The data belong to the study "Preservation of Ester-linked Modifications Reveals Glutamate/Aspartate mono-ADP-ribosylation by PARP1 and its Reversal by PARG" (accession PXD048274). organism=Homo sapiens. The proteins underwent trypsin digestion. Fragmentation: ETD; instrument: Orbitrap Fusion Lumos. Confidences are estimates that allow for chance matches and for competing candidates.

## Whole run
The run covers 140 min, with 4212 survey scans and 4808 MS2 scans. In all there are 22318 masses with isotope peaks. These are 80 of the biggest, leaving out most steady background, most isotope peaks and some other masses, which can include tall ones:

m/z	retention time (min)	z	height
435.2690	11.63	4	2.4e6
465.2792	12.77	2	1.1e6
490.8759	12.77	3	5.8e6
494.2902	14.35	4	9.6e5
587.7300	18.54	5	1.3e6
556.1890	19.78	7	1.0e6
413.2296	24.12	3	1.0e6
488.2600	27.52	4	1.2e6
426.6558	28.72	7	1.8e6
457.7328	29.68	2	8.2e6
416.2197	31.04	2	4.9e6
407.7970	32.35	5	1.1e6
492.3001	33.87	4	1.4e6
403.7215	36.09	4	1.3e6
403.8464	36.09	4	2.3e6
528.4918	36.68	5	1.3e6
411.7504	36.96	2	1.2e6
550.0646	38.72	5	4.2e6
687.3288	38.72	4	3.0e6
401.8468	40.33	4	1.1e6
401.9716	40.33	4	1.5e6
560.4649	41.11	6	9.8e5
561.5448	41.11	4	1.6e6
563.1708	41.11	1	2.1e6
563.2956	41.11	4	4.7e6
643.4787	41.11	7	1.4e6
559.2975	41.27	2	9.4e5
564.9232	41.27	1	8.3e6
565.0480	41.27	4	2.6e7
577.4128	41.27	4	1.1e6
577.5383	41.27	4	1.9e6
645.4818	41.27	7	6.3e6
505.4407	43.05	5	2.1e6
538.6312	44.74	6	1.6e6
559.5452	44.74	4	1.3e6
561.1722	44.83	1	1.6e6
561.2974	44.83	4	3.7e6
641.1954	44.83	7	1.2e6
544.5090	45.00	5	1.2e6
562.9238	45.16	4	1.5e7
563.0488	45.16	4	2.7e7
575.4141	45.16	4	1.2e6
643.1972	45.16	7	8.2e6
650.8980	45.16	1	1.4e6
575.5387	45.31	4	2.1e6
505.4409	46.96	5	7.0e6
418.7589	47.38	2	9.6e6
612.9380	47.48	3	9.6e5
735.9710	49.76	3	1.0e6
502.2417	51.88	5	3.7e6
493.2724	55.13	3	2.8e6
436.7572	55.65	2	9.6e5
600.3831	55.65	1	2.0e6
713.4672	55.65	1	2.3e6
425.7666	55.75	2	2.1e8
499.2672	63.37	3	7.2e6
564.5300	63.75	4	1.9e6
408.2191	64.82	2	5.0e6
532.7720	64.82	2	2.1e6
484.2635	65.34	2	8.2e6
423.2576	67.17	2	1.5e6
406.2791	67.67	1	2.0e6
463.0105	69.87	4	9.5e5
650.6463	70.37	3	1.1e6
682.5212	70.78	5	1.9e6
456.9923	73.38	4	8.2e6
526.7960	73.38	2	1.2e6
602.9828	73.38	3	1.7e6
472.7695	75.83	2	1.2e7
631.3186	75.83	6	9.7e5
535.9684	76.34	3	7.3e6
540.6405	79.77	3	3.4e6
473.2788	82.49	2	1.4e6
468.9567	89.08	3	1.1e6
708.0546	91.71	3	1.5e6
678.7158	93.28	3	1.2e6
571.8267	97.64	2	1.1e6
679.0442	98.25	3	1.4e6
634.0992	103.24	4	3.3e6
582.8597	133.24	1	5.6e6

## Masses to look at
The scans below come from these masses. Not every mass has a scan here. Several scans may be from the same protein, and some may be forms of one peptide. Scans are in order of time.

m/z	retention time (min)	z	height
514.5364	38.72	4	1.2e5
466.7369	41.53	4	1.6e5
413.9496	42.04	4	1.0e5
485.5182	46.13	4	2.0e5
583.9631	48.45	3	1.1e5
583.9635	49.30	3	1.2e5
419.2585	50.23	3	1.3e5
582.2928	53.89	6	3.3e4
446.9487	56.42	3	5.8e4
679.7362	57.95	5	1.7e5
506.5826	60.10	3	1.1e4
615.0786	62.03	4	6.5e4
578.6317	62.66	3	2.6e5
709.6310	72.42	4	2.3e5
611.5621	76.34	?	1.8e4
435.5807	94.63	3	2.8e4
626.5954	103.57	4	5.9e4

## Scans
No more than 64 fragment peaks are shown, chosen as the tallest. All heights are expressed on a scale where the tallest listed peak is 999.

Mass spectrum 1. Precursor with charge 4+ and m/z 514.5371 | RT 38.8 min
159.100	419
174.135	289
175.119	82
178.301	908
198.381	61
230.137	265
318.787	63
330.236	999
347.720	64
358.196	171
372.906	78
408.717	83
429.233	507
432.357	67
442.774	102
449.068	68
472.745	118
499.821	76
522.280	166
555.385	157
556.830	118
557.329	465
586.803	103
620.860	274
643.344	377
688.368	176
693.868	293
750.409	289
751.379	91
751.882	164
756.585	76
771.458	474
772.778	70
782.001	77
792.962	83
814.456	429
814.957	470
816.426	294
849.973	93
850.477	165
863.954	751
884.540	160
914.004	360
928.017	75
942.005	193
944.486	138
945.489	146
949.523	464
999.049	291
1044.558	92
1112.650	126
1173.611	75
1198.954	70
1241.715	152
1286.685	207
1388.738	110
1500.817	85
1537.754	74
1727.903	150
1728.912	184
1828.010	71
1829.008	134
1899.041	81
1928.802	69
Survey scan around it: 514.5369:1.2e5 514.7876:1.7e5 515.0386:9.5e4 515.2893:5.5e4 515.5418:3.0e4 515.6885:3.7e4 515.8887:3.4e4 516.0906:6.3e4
Fragment annotation: y1 at 175.119; z1 at 159.100; z2 at 230.137; z3 at 358.196; z4 at 429.233; z5 at 557.329; z6 at 688.368; z7 at 816.426; z7++ at 408.717; z8 at 944.486; z8++ at 472.745; z9++ at 522.280; z10++ at 586.803; z11++ at 643.344; z12++ at 693.868; z13++ at 751.379; z15++ at 863.954; z16++ at 942.005; c1 at 174.135; c2 at 330.236; c4 at 555.385; c6 at 771.458; c7 at 884.540; c7++ at 442.774; c9 at 1112.650; c9++ at 556.830; c10++ at 620.860; c12++ at 750.409; c13++ at 814.456; c14++ at 849.973; c15++ at 914.004; c16++ at 949.523; z8+H at 945.489; z9+H at 1044.558; z10+H at 1173.611; z11+H at 1286.685; z15+H at 1727.903; z13++ M+1 at 751.882; c13++ M+1 at 814.957; c14++ M+1 at 850.477; z15+H M+1 at 1728.912
Best candidate: RRKPDTIEVQQMKAQAR (prob. 99%)

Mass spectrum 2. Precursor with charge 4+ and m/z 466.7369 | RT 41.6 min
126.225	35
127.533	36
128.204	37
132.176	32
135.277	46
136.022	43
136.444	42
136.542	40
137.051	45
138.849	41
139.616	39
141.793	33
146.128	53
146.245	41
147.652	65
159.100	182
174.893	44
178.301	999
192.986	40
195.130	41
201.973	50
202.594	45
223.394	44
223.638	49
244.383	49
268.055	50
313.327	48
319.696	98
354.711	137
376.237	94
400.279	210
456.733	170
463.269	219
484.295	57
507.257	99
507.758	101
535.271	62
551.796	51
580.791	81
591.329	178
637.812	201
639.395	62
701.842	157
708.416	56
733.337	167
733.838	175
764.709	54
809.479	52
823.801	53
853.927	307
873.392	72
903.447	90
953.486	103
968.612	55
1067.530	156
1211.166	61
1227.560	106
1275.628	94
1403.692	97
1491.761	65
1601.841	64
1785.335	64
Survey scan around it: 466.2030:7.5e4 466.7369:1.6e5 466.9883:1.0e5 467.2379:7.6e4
Fragment annotation: z1 at 159.100; z3 at 400.279; z5++ at 319.696; z7++ at 456.733; z8++ at 507.257; z9++ at 580.791; z10++ at 637.812; z11++ at 701.842; c1 at 146.128; c3 at 376.237; c4 at 463.269; c5 at 591.329; c8 at 953.486; c9 at 1067.530; c10 at 1227.560; c12++ at 733.337; c14++ at 853.927; z5+H at 639.395; z10+H at 1275.628; z11+H at 1403.692; z8++ M+1 at 507.758; c12++ M+1 at 733.838
Best candidate: KVMSQNFTNC[+57.0215]HTKIR (prob. 99%)

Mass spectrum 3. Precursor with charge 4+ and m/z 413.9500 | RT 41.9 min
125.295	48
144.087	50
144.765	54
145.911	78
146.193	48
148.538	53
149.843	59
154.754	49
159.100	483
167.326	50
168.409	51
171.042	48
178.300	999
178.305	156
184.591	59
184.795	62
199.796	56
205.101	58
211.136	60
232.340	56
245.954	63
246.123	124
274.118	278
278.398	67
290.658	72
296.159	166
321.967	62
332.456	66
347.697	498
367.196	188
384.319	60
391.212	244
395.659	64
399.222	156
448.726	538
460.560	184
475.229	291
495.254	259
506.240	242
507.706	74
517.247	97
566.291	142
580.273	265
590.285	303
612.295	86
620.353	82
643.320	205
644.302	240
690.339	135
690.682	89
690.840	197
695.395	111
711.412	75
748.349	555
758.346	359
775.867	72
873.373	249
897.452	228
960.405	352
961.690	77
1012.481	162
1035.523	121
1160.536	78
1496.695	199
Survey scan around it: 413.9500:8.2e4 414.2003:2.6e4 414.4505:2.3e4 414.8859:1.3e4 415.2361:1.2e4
Fragment annotation: z1 at 159.100; z2 at 296.159; z3 at 367.196; z4 at 495.254; z5 at 566.291; z6++ at 347.697; z7++ at 391.212; z8++ at 448.726; z9++ at 506.240; z11++ at 590.285; z14+++ at 517.247; c4 at 475.229; c6 at 643.320; c7 at 758.346; c8 at 873.373; c9 at 960.405; c11++ at 580.273; c12++ at 644.302; c14++ at 748.349; z6+H at 695.395; z8+H at 897.452; z9+H at 1012.481
Best candidate: SWPSAPDDSKAQAHR (prob. 99%)

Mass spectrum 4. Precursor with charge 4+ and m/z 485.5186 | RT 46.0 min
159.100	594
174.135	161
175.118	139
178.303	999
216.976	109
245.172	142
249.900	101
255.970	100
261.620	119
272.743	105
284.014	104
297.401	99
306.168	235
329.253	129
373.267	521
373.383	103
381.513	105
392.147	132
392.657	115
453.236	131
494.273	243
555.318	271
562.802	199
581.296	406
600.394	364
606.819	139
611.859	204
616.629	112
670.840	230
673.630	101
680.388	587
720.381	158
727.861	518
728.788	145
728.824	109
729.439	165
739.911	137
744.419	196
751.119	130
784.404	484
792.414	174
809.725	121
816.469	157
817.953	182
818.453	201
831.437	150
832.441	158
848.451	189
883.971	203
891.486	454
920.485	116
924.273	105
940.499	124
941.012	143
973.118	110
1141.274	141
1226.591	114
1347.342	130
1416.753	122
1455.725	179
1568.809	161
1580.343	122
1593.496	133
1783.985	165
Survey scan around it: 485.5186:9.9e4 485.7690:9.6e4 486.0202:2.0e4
Fragment annotation: y1 at 175.118; z1 at 159.100; z2 at 306.168; z3 at 453.236; z4 at 581.296; z6 at 831.437; z7++ at 494.273; z8++ at 562.802; z10++ at 670.840; z11++ at 727.861; z12++ at 784.404; z13++ at 848.451; z14++ at 883.971; c1 at 174.135; c2 at 245.172; c3 at 373.267; c5 at 600.394; c6 at 729.439; c7 at 816.469; c9++ at 555.318; c10++ at 611.859; c11++ at 680.388; c12++ at 744.419; c13++ at 817.953; c14++ at 891.486; z6+H at 832.441; z11+H at 1455.725; z12+H at 1568.809; c13++ M+1 at 818.453
Best candidate: RAKLNESHRLHQFFR (prob. 99%)

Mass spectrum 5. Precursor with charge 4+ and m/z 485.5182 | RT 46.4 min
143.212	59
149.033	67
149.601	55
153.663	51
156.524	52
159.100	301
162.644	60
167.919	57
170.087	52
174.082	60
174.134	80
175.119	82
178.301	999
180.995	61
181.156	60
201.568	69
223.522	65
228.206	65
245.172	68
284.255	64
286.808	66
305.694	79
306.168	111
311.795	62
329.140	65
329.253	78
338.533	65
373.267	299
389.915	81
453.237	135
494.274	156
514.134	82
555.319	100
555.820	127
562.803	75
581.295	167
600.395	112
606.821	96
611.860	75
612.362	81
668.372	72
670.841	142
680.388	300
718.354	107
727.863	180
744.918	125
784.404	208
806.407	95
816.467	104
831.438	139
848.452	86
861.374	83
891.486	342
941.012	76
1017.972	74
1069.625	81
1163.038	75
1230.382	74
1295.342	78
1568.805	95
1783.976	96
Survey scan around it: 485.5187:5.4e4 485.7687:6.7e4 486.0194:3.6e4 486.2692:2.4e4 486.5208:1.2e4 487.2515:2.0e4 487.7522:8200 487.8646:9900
Same precursor as scan 4 and at about the same time. Recurring here: that scan's z4, z6, z7++, z8++, z10++, z11++, z12++ and z13++.
Fragment annotation: y1 at 175.119; z1 at 159.100; z2 at 306.168; z3 at 453.237; z4 at 581.295; z5 at 718.354; z6 at 831.438; z7++ at 494.274; z8++ at 562.803; z10++ at 670.841; z11++ at 727.863; z12++ at 784.404; z13++ at 848.452; c1 at 174.134; c2 at 245.172; c3 at 373.267; c5 at 600.395; c7 at 816.467; c9++ at 555.319; c10++ at 611.860; c11++ at 680.388; c14++ at 891.486; z12+H at 1568.805; c9++ M+1 at 555.820; c10++ M+1 at 612.362
Best candidate: RAKLNESHRLHQFFR (prob. 99%)

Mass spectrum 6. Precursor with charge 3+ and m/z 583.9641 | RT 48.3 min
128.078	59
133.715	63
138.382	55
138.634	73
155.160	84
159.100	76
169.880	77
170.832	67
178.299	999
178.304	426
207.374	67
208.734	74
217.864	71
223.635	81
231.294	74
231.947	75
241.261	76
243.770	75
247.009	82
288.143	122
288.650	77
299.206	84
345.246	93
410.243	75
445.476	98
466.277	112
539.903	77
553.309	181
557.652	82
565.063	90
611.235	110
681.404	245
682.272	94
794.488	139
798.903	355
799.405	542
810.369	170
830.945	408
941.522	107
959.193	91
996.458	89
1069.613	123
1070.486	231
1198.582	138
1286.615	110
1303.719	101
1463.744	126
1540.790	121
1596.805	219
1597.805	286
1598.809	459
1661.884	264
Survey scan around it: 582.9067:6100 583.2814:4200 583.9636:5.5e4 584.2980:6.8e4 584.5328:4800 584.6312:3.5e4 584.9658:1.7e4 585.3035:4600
Fragment annotation: z1 at 159.100; z2 at 288.143; z4 at 611.235; z5 at 682.272; z6 at 810.369; z8 at 1070.486; z9 at 1198.582; z13 at 1596.805; z13++ at 798.903; c4 at 466.277; c5 at 553.309; c6 at 681.404; c7 at 794.488; c8 at 941.522; c9 at 1069.613; c11 at 1303.719; c12 at 1463.744; z10+H at 1286.615; z13+H at 1597.805; z13++ M+1 at 799.405; z13+H M+1 at 1598.809
Best candidate: HTPLSKLM[+15.9949]KAYC[+57.0215]ER (prob. 99%)

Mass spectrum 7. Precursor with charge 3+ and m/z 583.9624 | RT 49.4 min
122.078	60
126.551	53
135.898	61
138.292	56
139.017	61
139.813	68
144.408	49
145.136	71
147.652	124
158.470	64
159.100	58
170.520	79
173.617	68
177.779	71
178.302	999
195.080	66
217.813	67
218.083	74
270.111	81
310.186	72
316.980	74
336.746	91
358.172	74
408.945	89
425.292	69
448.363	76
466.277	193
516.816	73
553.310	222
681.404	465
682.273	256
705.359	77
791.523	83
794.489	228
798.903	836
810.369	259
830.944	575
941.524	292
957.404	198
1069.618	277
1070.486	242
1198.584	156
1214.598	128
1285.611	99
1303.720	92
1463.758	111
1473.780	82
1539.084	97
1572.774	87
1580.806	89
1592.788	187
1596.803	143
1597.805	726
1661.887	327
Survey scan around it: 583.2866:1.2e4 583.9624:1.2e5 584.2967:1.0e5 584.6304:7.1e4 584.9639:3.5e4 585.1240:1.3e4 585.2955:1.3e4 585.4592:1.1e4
Same precursor as scan 6. Shared peaks include scan 6's c12, z1, z5, z6, z8, z9, z13 and z13++.
Fragment annotation: y9 at 1214.598; z1 at 159.100; z5 at 682.273; z6 at 810.369; z7 at 957.404; z8 at 1070.486; z9 at 1198.584; z10 at 1285.611; z13 at 1596.803; z13++ at 798.903; c4 at 466.277; c5 at 553.310; c6 at 681.404; c7 at 794.489; c8 at 941.524; c9 at 1069.618; c11 at 1303.720; c12 at 1463.758; c13 at 1592.788; z13+H at 1597.805
Best candidate: HTPLSKLM[+15.9949]KAYC[+57.0215]ER (prob. 99%)

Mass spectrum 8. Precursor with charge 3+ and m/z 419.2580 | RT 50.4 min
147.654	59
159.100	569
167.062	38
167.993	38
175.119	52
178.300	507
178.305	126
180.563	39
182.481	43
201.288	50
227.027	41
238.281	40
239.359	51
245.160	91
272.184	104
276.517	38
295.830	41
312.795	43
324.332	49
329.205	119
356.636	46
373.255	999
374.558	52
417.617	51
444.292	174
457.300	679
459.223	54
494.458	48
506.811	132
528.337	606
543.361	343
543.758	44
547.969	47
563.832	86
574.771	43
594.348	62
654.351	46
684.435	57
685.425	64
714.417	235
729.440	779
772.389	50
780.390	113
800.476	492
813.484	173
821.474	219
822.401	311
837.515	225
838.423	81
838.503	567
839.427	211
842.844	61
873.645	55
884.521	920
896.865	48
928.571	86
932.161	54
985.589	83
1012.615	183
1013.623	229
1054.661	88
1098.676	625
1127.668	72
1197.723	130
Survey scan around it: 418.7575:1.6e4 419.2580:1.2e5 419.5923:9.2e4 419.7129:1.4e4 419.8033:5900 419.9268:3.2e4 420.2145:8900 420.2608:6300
Fragment annotation: y1 at 175.119; z1 at 159.100; z2 at 272.184; z3 at 329.205; z4 at 457.300; z5 at 528.337; z6 at 714.417; z7 at 813.484; z8 at 884.521; z9 at 1012.615; z9++ at 506.811; z10++ at 563.832; c2 at 245.160; c3 at 373.255; c4 at 444.292; c5 at 543.361; c6 at 729.440; c7 at 800.476; c8 at 928.571; c9 at 985.589; c10 at 1098.676; z9+H at 1013.623; z10+H at 1127.668
Best candidate: LNKAVWAKGIR (prob. 99%)

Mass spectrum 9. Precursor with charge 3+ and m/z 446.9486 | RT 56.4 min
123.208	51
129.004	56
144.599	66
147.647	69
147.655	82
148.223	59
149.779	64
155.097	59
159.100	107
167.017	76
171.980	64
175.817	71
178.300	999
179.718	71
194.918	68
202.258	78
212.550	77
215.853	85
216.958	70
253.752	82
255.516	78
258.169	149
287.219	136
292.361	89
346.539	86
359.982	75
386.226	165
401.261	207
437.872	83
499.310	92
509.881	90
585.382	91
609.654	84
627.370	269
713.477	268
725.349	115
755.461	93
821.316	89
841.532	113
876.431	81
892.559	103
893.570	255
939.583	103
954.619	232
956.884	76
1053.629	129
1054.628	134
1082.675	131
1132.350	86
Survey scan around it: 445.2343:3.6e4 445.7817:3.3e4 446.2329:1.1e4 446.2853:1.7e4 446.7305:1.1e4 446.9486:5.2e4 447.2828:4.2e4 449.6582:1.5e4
Fragment annotation: z1 at 159.100; z2 at 258.169; z3 at 386.226; z4 at 499.310; z5 at 627.370; z6 at 755.461; z8 at 939.583; z9 at 1053.629; c2 at 287.219; c3 at 401.261; c5 at 585.382; c6 at 713.477; c7 at 841.532; c8 at 954.619; c9 at 1082.675; z9+H at 1054.628
Best candidate: RINALKQLQVR (prob. 99%)

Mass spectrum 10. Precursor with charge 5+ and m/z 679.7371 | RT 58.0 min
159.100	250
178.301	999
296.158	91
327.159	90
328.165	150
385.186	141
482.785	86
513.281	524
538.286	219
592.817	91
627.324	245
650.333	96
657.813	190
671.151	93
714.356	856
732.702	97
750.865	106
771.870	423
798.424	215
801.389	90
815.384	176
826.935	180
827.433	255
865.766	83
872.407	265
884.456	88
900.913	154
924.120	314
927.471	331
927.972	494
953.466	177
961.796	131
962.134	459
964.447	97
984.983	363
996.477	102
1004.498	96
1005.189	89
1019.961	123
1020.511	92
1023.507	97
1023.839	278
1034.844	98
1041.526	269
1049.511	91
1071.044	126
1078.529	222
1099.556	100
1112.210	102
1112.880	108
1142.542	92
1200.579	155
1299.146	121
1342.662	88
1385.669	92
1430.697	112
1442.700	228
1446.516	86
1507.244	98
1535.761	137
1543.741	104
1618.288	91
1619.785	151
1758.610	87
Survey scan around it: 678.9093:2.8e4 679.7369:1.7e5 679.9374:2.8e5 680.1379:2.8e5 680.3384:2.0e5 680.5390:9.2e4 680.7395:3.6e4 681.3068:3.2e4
Fragment annotation: z1 at 159.100; z2 at 296.158; z4 at 538.286; z10++ at 592.817; z11++ at 650.333; z14++ at 798.424; z15++ at 826.935; z17++ at 927.471; z18++ at 984.983; z19++ at 1041.526; z21+++ at 732.702; z24+++ at 865.766; z27+++ at 961.796; z28+++ at 1004.498; z29+++ at 1023.507; c2 at 328.165; c3 at 385.186; c4 at 513.281; c5 at 627.324; c6 at 714.356; c7 at 801.389; c8 at 964.447; c10 at 1200.579; c12++ at 657.813; c14++ at 771.870; c15++ at 815.384; c16++ at 872.407; c17++ at 900.913; c27+++ at 953.466; c28+++ at 996.477; c2-H at 327.159; z15++ M+1 at 827.433; z17++ M+1 at 927.972; z29+++ M+1 at 1023.839
Best candidate: FYGKNSSYVHGGLDSNGKPADAVYGQKEIHR (prob. 99%)

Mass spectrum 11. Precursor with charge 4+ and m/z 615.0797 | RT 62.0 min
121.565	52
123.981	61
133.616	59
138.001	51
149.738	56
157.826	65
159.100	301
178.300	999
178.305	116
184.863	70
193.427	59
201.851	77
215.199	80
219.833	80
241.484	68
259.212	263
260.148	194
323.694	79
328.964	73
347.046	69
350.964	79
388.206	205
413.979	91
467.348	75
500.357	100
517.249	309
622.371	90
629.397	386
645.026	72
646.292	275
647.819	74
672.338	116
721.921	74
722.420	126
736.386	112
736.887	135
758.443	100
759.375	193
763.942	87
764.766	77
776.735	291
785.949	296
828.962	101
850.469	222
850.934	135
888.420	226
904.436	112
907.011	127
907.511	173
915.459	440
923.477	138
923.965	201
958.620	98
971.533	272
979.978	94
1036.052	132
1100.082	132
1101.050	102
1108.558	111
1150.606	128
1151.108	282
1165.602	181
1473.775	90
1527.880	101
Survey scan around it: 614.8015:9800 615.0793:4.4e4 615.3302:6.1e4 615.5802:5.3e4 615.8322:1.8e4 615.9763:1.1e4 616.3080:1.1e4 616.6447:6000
Fragment annotation: y7 at 904.436; z1 at 159.100; z2 at 260.148; z3 at 388.206; z4 at 517.249; z5 at 646.292; z6 at 759.375; z7 at 888.420; z11++ at 672.338; z12++ at 736.386; z14++ at 850.934; z15++ at 915.459; z16++ at 979.978; z19+++ at 776.735; c2 at 259.212; c4 at 500.357; c5 at 629.397; c6 at 758.443; c10++ at 622.371; c12++ at 721.921; c13++ at 785.949; c14++ at 850.469; c15++ at 907.011; c16++ at 971.533; c17++ at 1036.052; c18++ at 1100.082; c19++ at 1150.606; c12++ M+1 at 722.420; z12++ M+1 at 736.887; c15++ M+1 at 907.511; c19++ M+1 at 1151.108
Best candidate: LKQIEEQTKKAQQELEEQTR (prob. 99%)

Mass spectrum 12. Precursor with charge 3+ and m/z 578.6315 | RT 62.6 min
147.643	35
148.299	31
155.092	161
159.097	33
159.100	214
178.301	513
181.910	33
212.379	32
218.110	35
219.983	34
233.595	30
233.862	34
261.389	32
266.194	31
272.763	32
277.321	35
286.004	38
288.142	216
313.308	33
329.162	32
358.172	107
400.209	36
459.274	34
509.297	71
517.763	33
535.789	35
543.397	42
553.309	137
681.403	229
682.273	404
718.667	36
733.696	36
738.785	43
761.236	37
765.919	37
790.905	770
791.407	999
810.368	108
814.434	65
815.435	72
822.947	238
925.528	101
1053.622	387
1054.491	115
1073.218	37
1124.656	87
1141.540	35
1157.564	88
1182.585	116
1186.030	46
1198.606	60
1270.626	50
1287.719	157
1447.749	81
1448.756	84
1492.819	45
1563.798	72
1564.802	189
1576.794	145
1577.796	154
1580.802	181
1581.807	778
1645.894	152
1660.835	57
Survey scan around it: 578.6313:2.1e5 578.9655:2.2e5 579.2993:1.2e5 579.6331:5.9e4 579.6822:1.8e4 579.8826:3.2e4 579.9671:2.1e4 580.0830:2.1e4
Compared with scan 7, this peptide measures about 15.99 Da lighter. Recurring here: that scan's c5, c6, z1, z5 and z6. Shifted by that mass: scan 7's c8 to 925.528, c9 to 1053.622, c11 to 1287.719, c12 to 1447.749, c13 to 1576.794.
Fragment annotation: y9 at 1198.606; z1 at 159.100; z2 at 288.142; z5 at 682.273; z6 at 810.368; z8 at 1054.491; z9 at 1182.585; z13 at 1580.802; z13++ at 790.905; c1 at 155.092; c5 at 553.309; c6 at 681.403; c8 at 925.528; c9 at 1053.622; c10 at 1124.656; c11 at 1287.719; c12 at 1447.749; c13 at 1576.794; z10+H at 1270.626; z13+H at 1581.807; z13++ M+1 at 791.407; c12 M+1 at 1448.756; c13 M+1 at 1577.796
Best candidate: HTPLSKLMKAYC[+57.0215]ER (prob. 99%)

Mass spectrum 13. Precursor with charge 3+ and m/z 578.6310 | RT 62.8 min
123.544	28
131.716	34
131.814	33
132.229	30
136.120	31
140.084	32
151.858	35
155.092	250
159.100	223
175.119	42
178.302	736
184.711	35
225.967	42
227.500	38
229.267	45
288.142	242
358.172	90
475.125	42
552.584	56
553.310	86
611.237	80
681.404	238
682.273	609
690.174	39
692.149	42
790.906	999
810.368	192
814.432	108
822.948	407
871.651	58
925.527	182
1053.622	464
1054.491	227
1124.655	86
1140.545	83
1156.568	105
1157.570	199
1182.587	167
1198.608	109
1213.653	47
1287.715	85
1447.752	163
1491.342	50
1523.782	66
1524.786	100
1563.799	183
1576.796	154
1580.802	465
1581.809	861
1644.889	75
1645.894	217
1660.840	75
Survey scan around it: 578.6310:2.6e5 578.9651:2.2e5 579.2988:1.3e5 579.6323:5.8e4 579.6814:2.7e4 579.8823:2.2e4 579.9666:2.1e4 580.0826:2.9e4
Same precursor as scan 12 and at about the same time. Recurring here: scan 12's z1, z2, z5, z6, z8, z9, z13 and z13++.
Fragment annotation: y1 at 175.119; y9 at 1198.608; z1 at 159.100; z2 at 288.142; z4 at 611.237; z5 at 682.273; z6 at 810.368; z8 at 1054.491; z9 at 1182.587; z13 at 1580.802; z13++ at 790.906; c1 at 155.092; c5 at 553.310; c6 at 681.404; c8 at 925.527; c9 at 1053.622; c10 at 1124.655; c11 at 1287.715; c12 at 1447.752; c13 at 1576.796; z13+H at 1581.809
Best candidate: HTPLSKLMKAYC[+57.0215]ER (prob. 99%)

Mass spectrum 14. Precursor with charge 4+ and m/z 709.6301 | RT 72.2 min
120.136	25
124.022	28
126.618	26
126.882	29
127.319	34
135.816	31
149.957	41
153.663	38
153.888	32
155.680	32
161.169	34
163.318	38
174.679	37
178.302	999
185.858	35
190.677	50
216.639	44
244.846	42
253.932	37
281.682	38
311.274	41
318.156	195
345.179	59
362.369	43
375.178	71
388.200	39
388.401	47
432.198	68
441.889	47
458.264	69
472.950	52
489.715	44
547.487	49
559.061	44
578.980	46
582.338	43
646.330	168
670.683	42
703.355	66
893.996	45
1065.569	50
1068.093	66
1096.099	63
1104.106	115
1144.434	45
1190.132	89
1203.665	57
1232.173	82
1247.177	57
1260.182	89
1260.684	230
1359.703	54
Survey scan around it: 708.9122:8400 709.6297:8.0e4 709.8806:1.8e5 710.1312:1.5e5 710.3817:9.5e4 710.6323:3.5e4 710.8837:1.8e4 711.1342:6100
Fragment annotation: z2 at 345.179; z3 at 458.264; z20++ at 1096.099; z24++ at 1260.182; c2 at 318.156; c3 at 375.178; c4 at 432.198; c6 at 646.330; c7 at 703.355; c13 at 1359.703; c23++ at 1190.132; z24++ M+1 at 1260.684
Best candidate: HYGGLTGLNKAETAAKHGEAQVKIWR (prob. 90%)

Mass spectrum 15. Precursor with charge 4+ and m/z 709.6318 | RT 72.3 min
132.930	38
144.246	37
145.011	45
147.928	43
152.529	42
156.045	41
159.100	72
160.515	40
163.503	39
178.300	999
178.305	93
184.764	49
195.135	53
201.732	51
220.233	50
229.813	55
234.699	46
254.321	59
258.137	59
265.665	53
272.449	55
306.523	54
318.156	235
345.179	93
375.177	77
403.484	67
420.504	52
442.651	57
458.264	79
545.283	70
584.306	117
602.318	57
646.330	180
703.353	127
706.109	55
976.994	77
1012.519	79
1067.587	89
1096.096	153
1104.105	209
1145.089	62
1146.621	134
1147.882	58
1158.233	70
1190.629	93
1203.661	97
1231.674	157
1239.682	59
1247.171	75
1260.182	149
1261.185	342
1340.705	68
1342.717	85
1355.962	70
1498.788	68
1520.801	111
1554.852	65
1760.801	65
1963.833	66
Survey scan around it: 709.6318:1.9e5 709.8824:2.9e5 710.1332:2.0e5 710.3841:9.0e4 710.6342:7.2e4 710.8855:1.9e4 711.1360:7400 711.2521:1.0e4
The same precursor as scan 14 and at about the same time. The peaks in common include that scan's c2, c3, c6, c7, z2, z3, z20++ and z24++.
Fragment annotation: z1 at 159.100; z2 at 345.179; z3 at 458.264; z19++ at 1067.587; z20++ at 1096.096; z21++ at 1146.621; z23++ at 1231.674; z24++ at 1260.182; c2 at 318.156; c3 at 375.177; c5 at 545.283; c6 at 646.330; c7 at 703.353; c19++ at 976.994; c20++ at 1012.519
Best candidate: HYGGLTGLNKAETAAKHGEAQVKIWR (prob. 90%)

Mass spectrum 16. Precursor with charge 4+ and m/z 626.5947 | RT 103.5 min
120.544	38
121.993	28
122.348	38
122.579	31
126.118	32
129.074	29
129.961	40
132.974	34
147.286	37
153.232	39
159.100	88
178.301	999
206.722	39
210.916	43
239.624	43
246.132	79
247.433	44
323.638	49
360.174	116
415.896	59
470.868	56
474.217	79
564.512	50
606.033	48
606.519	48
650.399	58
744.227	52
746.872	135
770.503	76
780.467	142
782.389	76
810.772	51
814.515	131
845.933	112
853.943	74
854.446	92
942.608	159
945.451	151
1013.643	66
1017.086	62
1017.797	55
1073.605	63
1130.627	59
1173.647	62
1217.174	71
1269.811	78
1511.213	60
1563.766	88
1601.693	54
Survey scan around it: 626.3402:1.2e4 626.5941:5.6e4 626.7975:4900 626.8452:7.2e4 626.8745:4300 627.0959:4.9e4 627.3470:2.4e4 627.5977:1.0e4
Fragment annotation: z1 at 159.100; z2 at 246.132; z3 at 360.174; z4 at 474.217; z8 at 945.451; z16++ at 845.933; z24+++ at 810.772; c9 at 814.515; c10 at 942.608; c11 at 1013.643; c17++ at 780.467; c24++ at 1173.647; z15+H at 1563.766
Best candidate: GGVSLAALKKALAAAGYDVEKNNSR (prob. 90%)

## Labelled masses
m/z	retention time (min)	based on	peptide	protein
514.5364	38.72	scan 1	RRKPDTIEVQQMKAQAR	MSN (or a close relative)
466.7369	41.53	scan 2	KVMSQNFTNC[+57.0215]HTKIR	G3BP1
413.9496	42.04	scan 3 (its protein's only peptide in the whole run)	SWPSAPDDSKAQAHR	PDLIM4 (rests on one peptide)
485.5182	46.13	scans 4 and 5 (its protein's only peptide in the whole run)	RAKLNESHRLHQFFR	SPTAN1 (rests on one peptide)
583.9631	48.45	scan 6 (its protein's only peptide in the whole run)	HTPLSKLM[+15.9949]KAYC[+57.0215]ER	SUMO3 (or a close relative) (rests on one peptide)
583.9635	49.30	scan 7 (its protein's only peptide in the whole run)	HTPLSKLM[+15.9949]KAYC[+57.0215]ER	SUMO3 (or a close relative) (rests on one peptide)
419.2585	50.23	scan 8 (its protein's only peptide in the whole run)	LNKAVWAKGIR	RPL31 (rests on one peptide)
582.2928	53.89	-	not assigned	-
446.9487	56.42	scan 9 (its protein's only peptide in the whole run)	RINALKQLQVR	NAP1L4 (rests on one peptide)
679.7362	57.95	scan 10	FYGKNSSYVHGGLDSNGKPADAVYGQKEIHR	G3BP1
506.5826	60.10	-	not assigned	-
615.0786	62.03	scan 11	LKQIEEQTKKAQQELEEQTR	MSN
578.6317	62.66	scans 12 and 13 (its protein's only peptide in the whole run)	HTPLSKLMKAYC[+57.0215]ER	SUMO3 (or a close relative) (rests on one peptide)
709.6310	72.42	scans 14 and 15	HYGGLTGLNKAETAAKHGEAQVKIWR	PGAM4 (or a close relative)
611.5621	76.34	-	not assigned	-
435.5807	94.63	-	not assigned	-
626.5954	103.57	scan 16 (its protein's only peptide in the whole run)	GGVSLAALKKALAAAGYDVEKNNSR	H1-1 (rests on one peptide)

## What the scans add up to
- Scans 1 and 11: 2 peptides of Moesin (MSN, P26038). These scans cover residues 294-310 and 351-370 of its 577 residues. 1 of the peptides could also come from a close relative.
- Scans 2 and 10: 2 peptides of Ras GTPase-activating protein-binding protein 1 (G3BP1, Q13283). These scans cover residues 33-78 of its 466 residues.